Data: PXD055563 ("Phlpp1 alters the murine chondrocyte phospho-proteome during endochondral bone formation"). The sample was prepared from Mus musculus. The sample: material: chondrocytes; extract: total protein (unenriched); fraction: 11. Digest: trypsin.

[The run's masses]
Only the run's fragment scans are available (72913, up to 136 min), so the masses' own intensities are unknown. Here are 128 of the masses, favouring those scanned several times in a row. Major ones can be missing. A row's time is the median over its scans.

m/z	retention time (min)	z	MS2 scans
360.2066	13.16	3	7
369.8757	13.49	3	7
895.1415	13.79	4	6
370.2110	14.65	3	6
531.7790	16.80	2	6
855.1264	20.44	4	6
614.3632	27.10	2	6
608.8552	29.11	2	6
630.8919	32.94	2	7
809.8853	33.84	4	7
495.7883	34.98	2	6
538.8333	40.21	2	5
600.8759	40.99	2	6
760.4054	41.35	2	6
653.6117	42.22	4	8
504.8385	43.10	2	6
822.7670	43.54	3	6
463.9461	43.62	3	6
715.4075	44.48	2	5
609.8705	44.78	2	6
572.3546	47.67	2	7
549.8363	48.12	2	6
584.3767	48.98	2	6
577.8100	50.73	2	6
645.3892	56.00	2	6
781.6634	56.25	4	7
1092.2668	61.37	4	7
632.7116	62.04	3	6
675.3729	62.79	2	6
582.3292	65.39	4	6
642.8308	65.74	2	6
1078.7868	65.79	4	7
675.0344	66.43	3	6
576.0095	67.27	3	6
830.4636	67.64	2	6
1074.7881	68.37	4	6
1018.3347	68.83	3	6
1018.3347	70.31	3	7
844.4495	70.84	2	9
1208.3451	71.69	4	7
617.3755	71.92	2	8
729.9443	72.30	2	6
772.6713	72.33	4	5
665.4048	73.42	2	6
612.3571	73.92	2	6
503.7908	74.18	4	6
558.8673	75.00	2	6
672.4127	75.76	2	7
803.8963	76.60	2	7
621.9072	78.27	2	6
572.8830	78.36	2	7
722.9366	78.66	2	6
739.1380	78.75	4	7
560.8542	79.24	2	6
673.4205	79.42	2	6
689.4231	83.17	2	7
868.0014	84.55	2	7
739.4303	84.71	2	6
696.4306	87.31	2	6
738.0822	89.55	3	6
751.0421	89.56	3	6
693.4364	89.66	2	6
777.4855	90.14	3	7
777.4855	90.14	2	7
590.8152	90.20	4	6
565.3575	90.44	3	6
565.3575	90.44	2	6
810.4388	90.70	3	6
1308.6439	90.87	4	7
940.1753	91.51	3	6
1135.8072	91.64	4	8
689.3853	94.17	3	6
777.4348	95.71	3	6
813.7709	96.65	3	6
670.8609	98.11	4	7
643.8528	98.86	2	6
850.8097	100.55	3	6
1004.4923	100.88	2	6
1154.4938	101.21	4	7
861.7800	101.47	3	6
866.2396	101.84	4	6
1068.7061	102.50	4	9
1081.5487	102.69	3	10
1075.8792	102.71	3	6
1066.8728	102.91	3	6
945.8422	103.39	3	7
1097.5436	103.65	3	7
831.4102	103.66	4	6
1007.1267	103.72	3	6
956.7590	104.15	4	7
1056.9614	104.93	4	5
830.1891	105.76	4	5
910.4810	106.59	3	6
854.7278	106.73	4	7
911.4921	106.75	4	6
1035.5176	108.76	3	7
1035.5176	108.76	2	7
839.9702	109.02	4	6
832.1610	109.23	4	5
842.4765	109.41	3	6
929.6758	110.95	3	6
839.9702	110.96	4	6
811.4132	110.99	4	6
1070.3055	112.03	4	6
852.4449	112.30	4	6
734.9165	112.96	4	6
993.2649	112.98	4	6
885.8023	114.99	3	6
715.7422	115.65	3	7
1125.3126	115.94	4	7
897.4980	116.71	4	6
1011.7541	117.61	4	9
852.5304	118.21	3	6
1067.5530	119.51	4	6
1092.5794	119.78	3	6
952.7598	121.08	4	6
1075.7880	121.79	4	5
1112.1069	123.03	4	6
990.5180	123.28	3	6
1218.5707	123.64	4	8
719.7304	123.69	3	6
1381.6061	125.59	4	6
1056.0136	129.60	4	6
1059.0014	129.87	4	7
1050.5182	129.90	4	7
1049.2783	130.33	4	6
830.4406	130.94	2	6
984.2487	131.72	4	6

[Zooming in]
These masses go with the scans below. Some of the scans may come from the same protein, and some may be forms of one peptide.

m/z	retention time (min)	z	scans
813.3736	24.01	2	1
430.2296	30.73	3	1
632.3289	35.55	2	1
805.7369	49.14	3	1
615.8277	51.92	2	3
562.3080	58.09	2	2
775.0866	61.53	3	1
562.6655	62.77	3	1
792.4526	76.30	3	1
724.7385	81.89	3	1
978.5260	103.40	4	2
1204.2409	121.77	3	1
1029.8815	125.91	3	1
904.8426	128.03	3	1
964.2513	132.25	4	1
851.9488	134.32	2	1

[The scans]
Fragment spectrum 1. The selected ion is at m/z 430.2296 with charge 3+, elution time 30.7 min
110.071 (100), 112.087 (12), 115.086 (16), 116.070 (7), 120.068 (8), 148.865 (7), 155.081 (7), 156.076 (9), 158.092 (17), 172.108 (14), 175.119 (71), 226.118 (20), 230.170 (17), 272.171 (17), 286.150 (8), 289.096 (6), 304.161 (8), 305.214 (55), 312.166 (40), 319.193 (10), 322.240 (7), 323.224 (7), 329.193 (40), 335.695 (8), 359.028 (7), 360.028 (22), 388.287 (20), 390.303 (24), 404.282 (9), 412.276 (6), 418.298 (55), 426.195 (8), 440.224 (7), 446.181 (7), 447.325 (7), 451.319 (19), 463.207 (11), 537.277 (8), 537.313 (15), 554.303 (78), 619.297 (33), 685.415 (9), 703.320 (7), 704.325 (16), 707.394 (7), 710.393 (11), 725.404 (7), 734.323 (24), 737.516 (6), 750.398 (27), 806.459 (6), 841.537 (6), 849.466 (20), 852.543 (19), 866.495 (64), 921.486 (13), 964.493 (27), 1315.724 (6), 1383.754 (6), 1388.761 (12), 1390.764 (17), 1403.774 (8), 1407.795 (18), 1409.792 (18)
Peak assignments: 175.12 = y1, 463.21 = y3, 619.30 = y5, 734.32 = y6, 418.30 = b1, 335.70 = b3(2+), 158.09 = y1-17, 286.15 = y2-17, 446.18 = y3-17, 390.30 = a1, 110.07 = H immonium, 112.09 = R-17 immonium, 305.21 = tag ion
Likeliest peptide: [TMTpro]-LHDGVC[Carbamidomethyl]QR 99%
Source protein: Uncharacterized protein C9orf85 homolog (Q9CQ90)

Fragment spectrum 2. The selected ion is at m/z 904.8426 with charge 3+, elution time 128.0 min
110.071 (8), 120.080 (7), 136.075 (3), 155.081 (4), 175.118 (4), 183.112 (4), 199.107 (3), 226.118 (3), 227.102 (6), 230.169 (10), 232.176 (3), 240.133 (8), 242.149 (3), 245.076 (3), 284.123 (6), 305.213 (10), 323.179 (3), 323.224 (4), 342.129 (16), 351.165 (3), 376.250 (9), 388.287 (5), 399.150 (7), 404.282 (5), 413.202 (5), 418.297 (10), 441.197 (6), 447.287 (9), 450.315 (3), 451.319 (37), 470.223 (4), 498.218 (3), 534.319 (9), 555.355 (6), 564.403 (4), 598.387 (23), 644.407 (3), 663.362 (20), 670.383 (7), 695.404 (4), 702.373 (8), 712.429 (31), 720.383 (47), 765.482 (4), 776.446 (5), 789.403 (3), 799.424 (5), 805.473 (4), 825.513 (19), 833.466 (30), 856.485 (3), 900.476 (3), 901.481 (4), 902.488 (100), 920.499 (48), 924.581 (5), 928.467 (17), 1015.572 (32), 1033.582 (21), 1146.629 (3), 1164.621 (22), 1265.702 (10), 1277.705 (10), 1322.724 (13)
Peak assignments: 451.32 = y1, 598.39 = y2, 712.43 = y3, 825.51 = y4, 924.58 = y5, 1265.70 = y8, 1322.72 = y9, 376.25 = b1, 447.29 = b2, 534.32 = b3, 663.36 = b4, 720.38 = b5, 833.47 = b6, 920.50 = b7, 1033.58 = b8, 1164.62 = b9, 1277.71 = b10, 695.40 = y3-17, 702.37 = b5-18, 902.49 = b7-18, 1015.57 = b8-18, 805.47 = a6, 155.08 = internal GP, 199.11 = internal PE-28, 227.10 = internal PE, 245.08 = internal ED, 284.12 = internal GPE, 342.13 = internal PED, 399.15 = internal GPED, 441.20 = internal PEDV, 120.08 = F immonium, 305.21 = tag ion
Likeliest peptide: [TMTpro]-AASEGLSLMLIGPEDVINFK[TMTpro] 99%
Source protein: ATP-dependent RNA helicase DDX24 (Ddx24, Q9ESV0)

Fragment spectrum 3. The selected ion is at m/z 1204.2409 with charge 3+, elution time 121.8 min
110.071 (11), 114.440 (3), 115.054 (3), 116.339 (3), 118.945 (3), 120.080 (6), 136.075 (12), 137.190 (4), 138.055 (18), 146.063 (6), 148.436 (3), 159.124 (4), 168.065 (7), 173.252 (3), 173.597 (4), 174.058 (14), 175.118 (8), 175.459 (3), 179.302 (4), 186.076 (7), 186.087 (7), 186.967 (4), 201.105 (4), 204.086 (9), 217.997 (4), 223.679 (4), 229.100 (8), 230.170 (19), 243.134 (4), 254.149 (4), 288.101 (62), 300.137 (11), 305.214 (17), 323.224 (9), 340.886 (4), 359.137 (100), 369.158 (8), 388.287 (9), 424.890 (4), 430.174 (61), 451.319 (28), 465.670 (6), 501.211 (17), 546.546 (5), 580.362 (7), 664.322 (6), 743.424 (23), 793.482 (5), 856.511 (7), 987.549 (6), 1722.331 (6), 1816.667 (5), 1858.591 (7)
Peak assignments: 451.32 = y1, 580.36 = y2, 743.42 = y3, 856.51 = y4, 987.55 = y5, 174.06 = b1, 288.10 = b2, 359.14 = b3, 430.17 = b4, 501.21 = b5, 146.06 = a1, 186.09 = internal NA, 201.11 = internal PM-28, 229.10 = internal PM, 300.14 = internal PMA, 110.07 = H immonium, 136.08 = Y immonium, 305.21 = tag ion
Likeliest peptide: [Acetyl]-MNAAASSYPMASLYVGDLHSDVTEAMLYEK[TMTpro] 90%
Source protein: Polyadenylate-binding protein (Pabpc4, Q6PHQ9)

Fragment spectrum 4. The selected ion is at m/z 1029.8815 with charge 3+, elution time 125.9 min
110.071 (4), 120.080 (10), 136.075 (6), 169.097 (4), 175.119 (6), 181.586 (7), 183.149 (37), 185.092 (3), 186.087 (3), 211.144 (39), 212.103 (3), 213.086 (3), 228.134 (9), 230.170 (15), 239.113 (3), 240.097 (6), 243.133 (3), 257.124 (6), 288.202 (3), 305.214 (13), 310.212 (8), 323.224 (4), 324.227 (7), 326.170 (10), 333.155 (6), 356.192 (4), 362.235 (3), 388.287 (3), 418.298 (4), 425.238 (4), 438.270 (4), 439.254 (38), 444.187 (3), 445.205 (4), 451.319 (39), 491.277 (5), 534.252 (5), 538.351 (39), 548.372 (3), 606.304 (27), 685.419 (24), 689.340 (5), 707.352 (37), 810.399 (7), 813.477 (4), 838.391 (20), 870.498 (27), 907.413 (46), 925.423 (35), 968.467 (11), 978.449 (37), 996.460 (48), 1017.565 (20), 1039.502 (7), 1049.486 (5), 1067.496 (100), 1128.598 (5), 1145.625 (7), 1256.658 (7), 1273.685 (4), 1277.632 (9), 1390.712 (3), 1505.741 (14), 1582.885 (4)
Peak assignments: 451.32 = y1, 538.35 = y2, 685.42 = y3, 813.48 = y4, 870.50 = y5, 1017.57 = y6, 1145.63 = y7, 1273.69 = y8, 1582.89 = y11, 362.24 = b1, 491.28 = b2, 606.30 = b3, 707.35 = b4, 838.39 = b5, 925.42 = b6, 996.46 = b7, 1067.50 = b8, 1277.63 = b10, 1390.71 = b11, 1505.74 = b12, 1128.60 = y7-17, 1256.66 = y8-17, 689.34 = b4-18, 907.41 = b6-18, 978.45 = b7-18, 1049.49 = b8-18, 810.40 = a5, 968.47 = a7, 1039.50 = a8, 169.10 = internal AP, 183.15 = internal PL-28, 185.09 = internal DP-28, 186.09 = internal GQ, 211.14 = internal PL, 213.09 = internal DP, 228.13 = internal VQ, 257.12 = internal QQ, 310.21 = internal PIV, 324.23 = internal PLL, 326.17 = internal LDP, 333.16 = internal QFG, 356.19 = internal VQQ, 425.24 = internal DPIV, 438.27 = internal PIVQ, 439.25 = internal PLLD, 120.08 = F immonium, 305.21 = tag ion
Likeliest peptide: [TMTpro]-GEDTMSAAPLLDPIVQQFGQFSK[TMTpro] 99%
Source protein: Death-inducer obliterator 1 (Dido1, Q8C9B9)

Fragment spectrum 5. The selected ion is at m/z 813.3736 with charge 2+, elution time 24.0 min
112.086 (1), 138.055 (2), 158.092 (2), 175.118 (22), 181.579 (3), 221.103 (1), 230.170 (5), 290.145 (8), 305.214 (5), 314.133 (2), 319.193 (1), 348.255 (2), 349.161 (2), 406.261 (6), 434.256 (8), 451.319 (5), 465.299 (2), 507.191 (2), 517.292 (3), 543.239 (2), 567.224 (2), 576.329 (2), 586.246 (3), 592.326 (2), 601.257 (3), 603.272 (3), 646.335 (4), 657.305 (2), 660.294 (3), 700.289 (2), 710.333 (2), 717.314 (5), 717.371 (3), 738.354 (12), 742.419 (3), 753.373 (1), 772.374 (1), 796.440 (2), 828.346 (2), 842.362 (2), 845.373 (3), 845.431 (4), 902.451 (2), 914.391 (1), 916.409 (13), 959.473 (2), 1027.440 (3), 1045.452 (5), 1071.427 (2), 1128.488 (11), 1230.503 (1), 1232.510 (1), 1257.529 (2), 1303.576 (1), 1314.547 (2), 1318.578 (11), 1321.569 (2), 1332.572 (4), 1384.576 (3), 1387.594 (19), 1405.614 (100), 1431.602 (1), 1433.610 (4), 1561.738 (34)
Peak assignments: 175.12 = y1, 290.15 = y2, 603.27 = y5, 660.29 = y6, 717.31 = y7, 845.37 = y8, 916.41 = y9, 1045.45 = y10, 434.26 = b1, 710.33 = b3, 158.09 = y1-17, 586.25 = y5-17, 700.29 = y7-17, 828.35 = y8-17, 1027.44 = y10-18, 1128.49 = y11-64, 517.29 = b2-64, 646.34 = b3-64, 717.37 = b4-64, 845.43 = b5-64, 902.45 = b6-64, 959.47 = b7-64, 1318.58 = b10-18, 1433.61 = b11-18, 406.26 = a1, 314.13 = internal PSE, 112.09 = R-17 immonium, 305.21 = tag ion
Likeliest peptide: [TMTpro]-EM[Oxidation]EAQGGPSEDR 99%
Source protein: pre-mRNA 3' end processing protein WDR33 (Wdr33, Q8K4P0)

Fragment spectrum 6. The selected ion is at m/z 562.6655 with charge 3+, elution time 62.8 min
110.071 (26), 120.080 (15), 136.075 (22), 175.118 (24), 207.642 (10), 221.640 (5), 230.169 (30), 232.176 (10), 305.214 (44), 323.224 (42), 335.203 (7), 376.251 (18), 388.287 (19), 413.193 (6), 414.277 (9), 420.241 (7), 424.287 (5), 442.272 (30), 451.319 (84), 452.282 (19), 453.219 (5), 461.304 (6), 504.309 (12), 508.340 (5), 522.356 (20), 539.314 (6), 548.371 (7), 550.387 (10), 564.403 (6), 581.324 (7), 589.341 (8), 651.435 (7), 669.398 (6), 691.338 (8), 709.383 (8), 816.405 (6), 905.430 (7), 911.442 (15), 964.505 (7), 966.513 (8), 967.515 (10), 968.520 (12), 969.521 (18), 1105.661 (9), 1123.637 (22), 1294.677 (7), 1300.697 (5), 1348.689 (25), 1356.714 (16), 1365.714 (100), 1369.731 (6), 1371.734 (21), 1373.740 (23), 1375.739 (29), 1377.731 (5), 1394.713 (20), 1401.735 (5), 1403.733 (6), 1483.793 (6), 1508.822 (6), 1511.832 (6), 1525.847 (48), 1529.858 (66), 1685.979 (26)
Peak assignments: 175.12 = y1, 1105.66 = y6, 452.28 = b1, 581.32 = b2, 709.38 = b3, 424.29 = a1, 1685.98 = p, 120.08 = F immonium, 305.21 = tag ion
Likeliest peptide: [TMTpro]-FEQLK[TMTpro]QER 90%
Source protein: Polyadenylate-binding protein (Pabpc4, Q6PHQ9)

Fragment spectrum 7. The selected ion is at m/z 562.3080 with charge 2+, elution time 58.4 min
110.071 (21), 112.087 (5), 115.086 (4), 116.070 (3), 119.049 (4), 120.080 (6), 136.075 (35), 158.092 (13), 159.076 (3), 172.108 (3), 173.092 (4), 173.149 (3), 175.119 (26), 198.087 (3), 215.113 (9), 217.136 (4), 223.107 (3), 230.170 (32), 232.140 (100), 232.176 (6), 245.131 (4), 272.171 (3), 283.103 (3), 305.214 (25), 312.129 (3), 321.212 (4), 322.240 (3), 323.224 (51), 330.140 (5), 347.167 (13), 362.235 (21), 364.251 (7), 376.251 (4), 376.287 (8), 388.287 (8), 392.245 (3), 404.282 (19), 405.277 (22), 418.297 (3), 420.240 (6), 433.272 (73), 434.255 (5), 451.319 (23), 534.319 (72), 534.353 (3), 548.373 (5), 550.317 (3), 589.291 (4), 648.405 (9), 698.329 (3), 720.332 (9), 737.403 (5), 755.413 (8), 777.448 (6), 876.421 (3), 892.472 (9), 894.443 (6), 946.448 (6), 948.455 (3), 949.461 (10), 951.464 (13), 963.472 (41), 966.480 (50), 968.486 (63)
Peak assignments: 175.12 = y1, 232.14 = y2, 347.17 = y3, 589.29 = y5, 720.33 = y6, 404.28 = b1, 648.41 = b3, 777.45 = b4, 892.47 = b5, 158.09 = y1-17, 215.11 = y2-17, 330.14 = y3-17, 376.29 = a1, 112.09 = R-17 immonium, 305.21 = tag ion
Likeliest peptide: [TMTpro]-VMLEDGR 99%
Source protein: Polyadenylate-binding protein (Pabpc4, Q6PHQ9)

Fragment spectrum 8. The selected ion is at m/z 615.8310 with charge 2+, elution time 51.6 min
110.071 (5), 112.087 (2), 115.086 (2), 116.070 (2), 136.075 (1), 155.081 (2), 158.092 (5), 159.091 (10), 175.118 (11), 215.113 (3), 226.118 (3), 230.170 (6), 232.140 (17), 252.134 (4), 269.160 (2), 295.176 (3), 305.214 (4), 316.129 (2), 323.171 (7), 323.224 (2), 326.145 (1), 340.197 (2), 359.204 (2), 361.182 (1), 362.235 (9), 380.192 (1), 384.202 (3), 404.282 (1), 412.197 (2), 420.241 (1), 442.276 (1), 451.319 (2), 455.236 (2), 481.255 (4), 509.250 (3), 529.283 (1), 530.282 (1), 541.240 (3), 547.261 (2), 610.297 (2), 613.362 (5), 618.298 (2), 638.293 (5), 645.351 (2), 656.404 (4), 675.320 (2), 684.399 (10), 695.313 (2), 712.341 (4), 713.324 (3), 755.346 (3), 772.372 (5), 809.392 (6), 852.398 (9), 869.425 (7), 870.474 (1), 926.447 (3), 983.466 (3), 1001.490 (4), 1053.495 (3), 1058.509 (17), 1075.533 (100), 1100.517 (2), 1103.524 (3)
Peak assignments: 175.12 = y1, 232.14 = y2, 361.18 = y3, 547.26 = y4, 618.30 = y5, 675.32 = y6, 772.37 = y7, 869.43 = y8, 362.24 = b1, 613.36 = b4, 684.40 = b5, 870.47 = b6, 158.09 = y1-17, 215.11 = y2-17, 755.35 = y7-17, 852.40 = y8-17, 656.40 = a5, 226.12 = internal PGA, 252.13 = internal PPG, 323.17 = internal PPGA, 412.20 = internal PGAW, 509.25 = internal PPGAW, 541.24 = internal PGAWE, 638.29 = internal PPGAWE, 112.09 = R-17 immonium, 159.09 = W immonium, 305.21 = tag ion
Likeliest peptide: [TMTpro]-GPPGAWEGR 99%
Source protein: pre-mRNA 3' end processing protein WDR33 (Wdr33, Q8K4P0)

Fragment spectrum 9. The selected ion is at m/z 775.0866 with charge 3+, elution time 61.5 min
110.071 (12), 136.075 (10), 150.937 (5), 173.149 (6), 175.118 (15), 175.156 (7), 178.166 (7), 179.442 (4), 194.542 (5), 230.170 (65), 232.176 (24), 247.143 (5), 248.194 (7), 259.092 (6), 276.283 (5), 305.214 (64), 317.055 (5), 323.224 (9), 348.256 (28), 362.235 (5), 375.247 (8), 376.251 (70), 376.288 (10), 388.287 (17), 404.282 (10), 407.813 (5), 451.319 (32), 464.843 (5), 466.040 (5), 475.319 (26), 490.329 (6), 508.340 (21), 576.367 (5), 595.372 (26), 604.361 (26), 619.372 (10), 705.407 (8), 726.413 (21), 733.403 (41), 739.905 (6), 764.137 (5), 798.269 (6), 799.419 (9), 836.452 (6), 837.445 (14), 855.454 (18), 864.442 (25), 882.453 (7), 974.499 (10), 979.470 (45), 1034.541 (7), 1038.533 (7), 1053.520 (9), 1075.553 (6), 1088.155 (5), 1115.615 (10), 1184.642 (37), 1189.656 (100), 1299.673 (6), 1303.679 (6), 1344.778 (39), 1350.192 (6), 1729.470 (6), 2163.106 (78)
Peak assignments: 451.32 = y1, 508.34 = y2, 595.37 = y3, 726.41 = y4, 855.45 = y5, 1344.78 = y7, 974.50 = y12(2+), 376.25 = b1, 475.32 = b2, 604.36 = b3, 733.40 = b4, 864.44 = b5, 979.47 = b6, 799.42 = b9(2+), 490.33 = y2-18, 837.45 = y5-18, 348.26 = a1, 576.37 = a3, 705.41 = a4, 836.45 = a5, 259.09 = internal EE, 619.37 = internal GK[TMTpro]E, 305.21 = tag ion
Likeliest peptide: [TMTpro]-AVEEMN[Deamidated]GK[TMTpro]EMSGK[TMTpro] 99%
Source protein: Polyadenylate-binding protein (Pabpc4, Q6PHQ9)

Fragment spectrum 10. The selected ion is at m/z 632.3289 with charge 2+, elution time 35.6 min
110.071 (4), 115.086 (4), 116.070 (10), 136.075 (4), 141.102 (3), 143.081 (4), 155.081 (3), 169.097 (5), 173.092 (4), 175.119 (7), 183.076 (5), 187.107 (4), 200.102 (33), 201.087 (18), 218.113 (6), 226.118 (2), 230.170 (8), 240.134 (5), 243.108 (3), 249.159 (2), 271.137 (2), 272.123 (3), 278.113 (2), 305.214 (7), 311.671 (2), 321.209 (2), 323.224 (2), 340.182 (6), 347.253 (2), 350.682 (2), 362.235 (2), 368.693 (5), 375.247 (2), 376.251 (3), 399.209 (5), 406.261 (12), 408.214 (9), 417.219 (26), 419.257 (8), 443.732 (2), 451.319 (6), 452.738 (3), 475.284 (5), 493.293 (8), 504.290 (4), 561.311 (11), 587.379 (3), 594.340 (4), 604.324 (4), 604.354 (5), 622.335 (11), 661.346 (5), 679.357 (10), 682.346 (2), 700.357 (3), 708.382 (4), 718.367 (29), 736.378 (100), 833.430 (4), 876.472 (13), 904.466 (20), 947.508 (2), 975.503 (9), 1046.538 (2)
Peak assignments: 218.11 = y2, 406.26 = b1, 493.29 = b2, 622.34 = b3, 679.36 = b4, 736.38 = b5, 833.43 = b6, 904.47 = b7, 975.50 = b8, 1046.54 = b9, 200.10 = y2-18, 201.09 = y2-17, 271.14 = y3-18, 272.12 = y3-17, 475.28 = b2-18, 604.32 = b3-18, 661.35 = b4-18, 718.37 = b5-18, 594.34 = a3, 708.38 = a5, 876.47 = a7, 947.51 = a8, 115.09 = internal AA-28, 141.10 = internal PA-28, 143.08 = internal AA, 155.08 = internal GP, 169.10 = internal PA, 226.12 = internal GPA, 240.13 = internal PAA, 305.21 = tag ion
Likeliest peptide: [TMTpro]-TSEGGPAAAQA 99%
Source protein: Death-inducer obliterator 1 (Dido1, Q8C9B9)

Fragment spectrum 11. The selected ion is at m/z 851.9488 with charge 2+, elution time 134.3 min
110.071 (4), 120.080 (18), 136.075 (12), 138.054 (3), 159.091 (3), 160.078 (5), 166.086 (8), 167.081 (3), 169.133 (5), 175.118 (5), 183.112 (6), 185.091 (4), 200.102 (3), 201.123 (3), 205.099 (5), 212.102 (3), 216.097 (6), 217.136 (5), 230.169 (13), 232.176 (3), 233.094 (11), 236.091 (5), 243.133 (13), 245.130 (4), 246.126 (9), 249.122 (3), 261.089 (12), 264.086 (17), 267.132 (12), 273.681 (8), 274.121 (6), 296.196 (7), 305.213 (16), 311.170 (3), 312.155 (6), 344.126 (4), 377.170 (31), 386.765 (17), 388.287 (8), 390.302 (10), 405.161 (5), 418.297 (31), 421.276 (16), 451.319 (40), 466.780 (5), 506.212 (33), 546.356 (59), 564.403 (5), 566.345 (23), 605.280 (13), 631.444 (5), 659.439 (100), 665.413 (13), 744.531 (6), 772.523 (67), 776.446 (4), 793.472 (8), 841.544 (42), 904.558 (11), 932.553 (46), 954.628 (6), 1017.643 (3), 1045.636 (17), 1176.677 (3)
Peak assignments: 166.09 = y1, 267.13 = y2, 418.30 = b1, 546.36 = b2, 659.44 = b3, 772.52 = b4, 932.55 = b5, 1045.64 = b6, 1176.68 = b7, 249.12 = y2-18, 390.30 = a1, 631.44 = a3, 744.53 = a4, 904.56 = a5, 1017.64 = a6, 205.10 = internal MT-28, 217.14 = internal LM-28, 233.09 = internal MT, 245.13 = internal LM, 246.13 = internal LC[Carbamidomethyl]-28, 261.09 = internal ME, 274.12 = internal LC[Carbamidomethyl], 405.16 = internal C[Carbamidomethyl]LM, 120.08 = F immonium, 305.21 = tag ion
Likeliest peptide: [TMTpro]-IQLLC[Carbamidomethyl]LMEMTF 99%
Source protein: 26S proteasome non-ATPase regulatory subunit 13 (Psmd13, Q9WVJ2)

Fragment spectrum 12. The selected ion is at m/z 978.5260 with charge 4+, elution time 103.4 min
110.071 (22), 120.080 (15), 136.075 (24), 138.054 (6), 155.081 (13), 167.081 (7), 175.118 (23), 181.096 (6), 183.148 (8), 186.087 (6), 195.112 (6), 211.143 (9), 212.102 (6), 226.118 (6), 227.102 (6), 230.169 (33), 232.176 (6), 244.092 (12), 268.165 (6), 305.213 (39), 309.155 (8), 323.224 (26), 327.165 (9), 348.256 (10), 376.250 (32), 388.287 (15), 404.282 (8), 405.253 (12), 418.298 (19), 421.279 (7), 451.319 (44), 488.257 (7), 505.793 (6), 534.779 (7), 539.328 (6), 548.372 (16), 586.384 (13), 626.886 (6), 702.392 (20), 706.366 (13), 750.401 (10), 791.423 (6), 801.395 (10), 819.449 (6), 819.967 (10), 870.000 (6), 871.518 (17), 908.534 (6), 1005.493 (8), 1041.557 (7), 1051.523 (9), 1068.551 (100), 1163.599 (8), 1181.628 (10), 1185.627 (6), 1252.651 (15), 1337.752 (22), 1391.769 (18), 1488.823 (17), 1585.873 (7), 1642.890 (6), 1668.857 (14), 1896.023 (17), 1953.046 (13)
Peak assignments: 175.12 = y1, 488.26 = y5, 801.40 = y8, 1068.55 = y11, 534.78 = y11(2+), 1181.63 = y12, 1391.77 = y14, 1488.82 = y15, 1585.87 = y16, 1642.89 = y17, 376.25 = b1, 586.38 = b3, 871.52 = b6, 819.97 = b13(2+), 1896.02 = b15, 1953.05 = b16, 1163.60 = b20(2+), 1051.52 = y11-17, 348.26 = a1, 268.17 = internal IPG, 421.28 = internal PPLI, 120.08 = F immonium, 305.21 = tag ion
Likeliest peptide: [TMTpro]-APLLGDGPR[Dimethyl]APFNQEGQSTGPPPLIPGLGQQGAQGR 35%
Source protein: pre-mRNA 3' end processing protein WDR33 (Wdr33, Q8K4P0), if the peptide is right

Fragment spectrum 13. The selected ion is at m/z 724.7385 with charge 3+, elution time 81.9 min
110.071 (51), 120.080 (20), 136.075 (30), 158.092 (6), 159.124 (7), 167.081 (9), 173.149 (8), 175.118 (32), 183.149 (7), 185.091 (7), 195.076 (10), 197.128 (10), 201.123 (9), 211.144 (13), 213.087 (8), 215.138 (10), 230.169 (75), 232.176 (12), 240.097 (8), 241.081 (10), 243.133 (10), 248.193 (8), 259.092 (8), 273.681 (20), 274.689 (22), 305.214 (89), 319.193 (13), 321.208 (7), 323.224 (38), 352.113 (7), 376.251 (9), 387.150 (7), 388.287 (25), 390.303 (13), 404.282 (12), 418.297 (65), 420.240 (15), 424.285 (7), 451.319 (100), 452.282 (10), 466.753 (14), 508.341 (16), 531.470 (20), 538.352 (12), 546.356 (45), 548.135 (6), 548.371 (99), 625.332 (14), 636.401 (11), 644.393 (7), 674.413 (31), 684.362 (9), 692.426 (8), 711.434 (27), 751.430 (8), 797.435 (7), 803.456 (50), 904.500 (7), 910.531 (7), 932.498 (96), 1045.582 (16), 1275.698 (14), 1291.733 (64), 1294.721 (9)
Peak assignments: 451.32 = y1, 548.37 = y2, 274.69 = y2(2+), 711.43 = y3, 418.30 = b1, 546.36 = b2, 674.41 = b3, 803.46 = b4, 932.50 = b5, 1045.58 = b6, 390.30 = a1, 904.50 = a5, 215.14 = internal EL-28, 241.08 = internal EE-18, 243.13 = internal EL, 259.09 = internal EE, 387.15 = internal QEE, 136.08 = Y immonium, 305.21 = tag ion
Likeliest peptide: [TMTpro]-LQQEELETSVYPK[TMTpro] 99%
Source protein: Death-inducer obliterator 1 (Dido1, Q8C9B9)

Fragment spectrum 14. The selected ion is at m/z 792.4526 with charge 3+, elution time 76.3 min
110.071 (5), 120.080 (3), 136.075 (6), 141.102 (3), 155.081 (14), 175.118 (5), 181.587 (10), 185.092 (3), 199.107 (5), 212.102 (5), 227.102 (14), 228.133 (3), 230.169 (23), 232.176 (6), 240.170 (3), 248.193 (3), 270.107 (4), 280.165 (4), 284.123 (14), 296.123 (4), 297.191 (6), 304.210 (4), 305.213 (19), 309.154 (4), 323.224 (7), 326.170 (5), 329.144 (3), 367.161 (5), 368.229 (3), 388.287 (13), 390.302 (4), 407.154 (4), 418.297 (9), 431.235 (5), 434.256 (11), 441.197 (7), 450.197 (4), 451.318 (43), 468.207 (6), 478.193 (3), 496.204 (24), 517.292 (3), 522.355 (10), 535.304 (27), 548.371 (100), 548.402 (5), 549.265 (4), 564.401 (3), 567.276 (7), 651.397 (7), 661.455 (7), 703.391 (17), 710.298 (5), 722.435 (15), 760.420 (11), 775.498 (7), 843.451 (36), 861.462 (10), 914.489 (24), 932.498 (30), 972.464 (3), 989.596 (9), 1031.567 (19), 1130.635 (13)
Peak assignments: 451.32 = y1, 522.36 = y2, 651.40 = y3, 722.44 = y4, 434.26 = b1, 535.30 = b2, 703.39 = b4, 760.42 = b5, 861.46 = b6, 932.50 = b7, 1031.57 = b8, 1130.64 = b9, 517.29 = b2-18, 843.45 = b6-18, 914.49 = b7-18, 212.10 = internal GPG, 305.21 = tag ion
Likeliest peptide: [TMTpro]-ETPAGTAVVQGPGLAAEAK[TMTpro] 99%
Source protein: Death-inducer obliterator 1 (Dido1, Q8C9B9)

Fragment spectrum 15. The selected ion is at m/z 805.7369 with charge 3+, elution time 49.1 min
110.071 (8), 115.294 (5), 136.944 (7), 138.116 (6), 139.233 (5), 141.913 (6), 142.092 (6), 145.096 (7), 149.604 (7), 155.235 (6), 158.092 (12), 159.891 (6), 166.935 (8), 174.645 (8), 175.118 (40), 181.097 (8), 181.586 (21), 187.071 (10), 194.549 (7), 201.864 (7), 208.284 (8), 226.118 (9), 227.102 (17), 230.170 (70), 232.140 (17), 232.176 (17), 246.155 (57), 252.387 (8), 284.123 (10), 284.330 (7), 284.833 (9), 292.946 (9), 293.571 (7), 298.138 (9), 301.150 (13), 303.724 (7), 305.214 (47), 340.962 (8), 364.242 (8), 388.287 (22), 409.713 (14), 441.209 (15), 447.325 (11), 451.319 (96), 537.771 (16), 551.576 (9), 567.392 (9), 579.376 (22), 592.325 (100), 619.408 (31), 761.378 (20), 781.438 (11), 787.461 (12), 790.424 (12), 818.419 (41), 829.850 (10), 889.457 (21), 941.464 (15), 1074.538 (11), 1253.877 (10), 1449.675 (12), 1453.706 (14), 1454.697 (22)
Peak assignments: 451.32 = y1, 579.38 = y2, 781.44 = y4, 941.46 = y5, 592.33 = b3, 818.42 = b5, 889.46 = b6, 1074.54 = b8, 790.42 = a5, 298.14 = internal PEA, 305.21 = tag ion
Likeliest peptide: [TMTpro]-ASEPEAQGEVTAC[Carbamidomethyl]SDQK[TMTpro] 99%
Source protein: ATP-dependent RNA helicase DDX24 (Ddx24, Q9ESV0)

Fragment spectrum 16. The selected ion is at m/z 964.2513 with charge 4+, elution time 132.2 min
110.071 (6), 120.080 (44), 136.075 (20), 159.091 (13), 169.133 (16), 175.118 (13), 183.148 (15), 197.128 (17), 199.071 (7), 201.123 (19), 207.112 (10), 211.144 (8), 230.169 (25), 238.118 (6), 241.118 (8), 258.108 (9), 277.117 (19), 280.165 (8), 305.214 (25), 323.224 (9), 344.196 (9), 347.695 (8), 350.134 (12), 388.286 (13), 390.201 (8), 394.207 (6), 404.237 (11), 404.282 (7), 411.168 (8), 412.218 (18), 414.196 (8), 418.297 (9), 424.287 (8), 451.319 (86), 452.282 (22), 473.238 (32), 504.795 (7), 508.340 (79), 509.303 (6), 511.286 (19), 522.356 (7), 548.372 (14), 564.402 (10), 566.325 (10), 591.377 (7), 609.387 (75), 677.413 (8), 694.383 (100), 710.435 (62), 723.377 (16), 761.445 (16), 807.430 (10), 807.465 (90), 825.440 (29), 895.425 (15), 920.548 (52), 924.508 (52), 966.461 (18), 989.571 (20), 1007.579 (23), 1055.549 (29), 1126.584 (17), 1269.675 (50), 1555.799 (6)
Peak assignments: nothing assigned
Likeliest peptide: no confident match

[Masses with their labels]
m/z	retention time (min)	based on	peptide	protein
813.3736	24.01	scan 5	[TMTpro]-EM[Oxidation]EAQGGPSEDR	Wdr33
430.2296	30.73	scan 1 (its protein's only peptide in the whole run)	[TMTpro]-LHDGVC[Carbamidomethyl]QR	Uncharacterized protein C9orf85 homolog (Q9CQ90) (rests on one peptide)
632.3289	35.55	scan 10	[TMTpro]-TSEGGPAAAQA	Dido1
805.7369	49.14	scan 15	[TMTpro]-ASEPEAQGEVTAC[Carbamidomethyl]SDQK[TMTpro]	Ddx24
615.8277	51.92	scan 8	[TMTpro]-GPPGAWEGR	Wdr33
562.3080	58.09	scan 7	[TMTpro]-VMLEDGR	Pabpc4
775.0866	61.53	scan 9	[TMTpro]-AVEEMN[Deamidated]GK[TMTpro]EMSGK[TMTpro]	Pabpc4
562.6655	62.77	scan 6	[TMTpro]-FEQLK[TMTpro]QER	Pabpc4
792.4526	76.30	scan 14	[TMTpro]-ETPAGTAVVQGPGLAAEAK[TMTpro]	Dido1
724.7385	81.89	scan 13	[TMTpro]-LQQEELETSVYPK[TMTpro]	Dido1
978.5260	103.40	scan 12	[TMTpro]-APLLGDGPR[Dimethyl]APFNQEGQSTGPPPLIPGLGQQGAQGR (only a guess)	Wdr33, if the peptide is right
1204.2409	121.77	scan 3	[Acetyl]-MNAAASSYPMASLYVGDLHSDVTEAMLYEK[TMTpro]	Pabpc4
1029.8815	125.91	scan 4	[TMTpro]-GEDTMSAAPLLDPIVQQFGQFSK[TMTpro]	Dido1
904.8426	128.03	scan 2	[TMTpro]-AASEGLSLMLIGPEDVINFK[TMTpro]	Ddx24
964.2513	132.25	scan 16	not assigned	-
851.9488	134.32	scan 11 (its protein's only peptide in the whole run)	[TMTpro]-IQLLC[Carbamidomethyl]LMEMTF	Psmd13 (rests on one peptide)

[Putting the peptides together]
- Scans 2 and 15: 2 peptides of ATP-dependent RNA helicase DDX24 (Ddx24, Q9ESV0). These scans cover residues 122-138 and 681-700 of its 857 residues.
- Scans 3, 6, 7 and 9: 4 peptides of Polyadenylate-binding protein (Pabpc4, Q6PHQ9). These scans cover residues 1-30, 247-259, 280-287 and 325-331 of its 660 residues.
- Scans 4, 10, 13 and 14: 4 peptides of Death-inducer obliterator 1 (Dido1, Q8C9B9). These scans cover residues 1213-1225, 1345-1367, 1590-1608 and 2246-2256 of its 2256 residues.
- Scans 5 and 8: 2 peptides of pre-mRNA 3' end processing protein WDR33 (Wdr33, Q8K4P0). These scans cover residues 1065-1073 and 1240-1251 of its 1330 residues. Scan 12 may belong here too.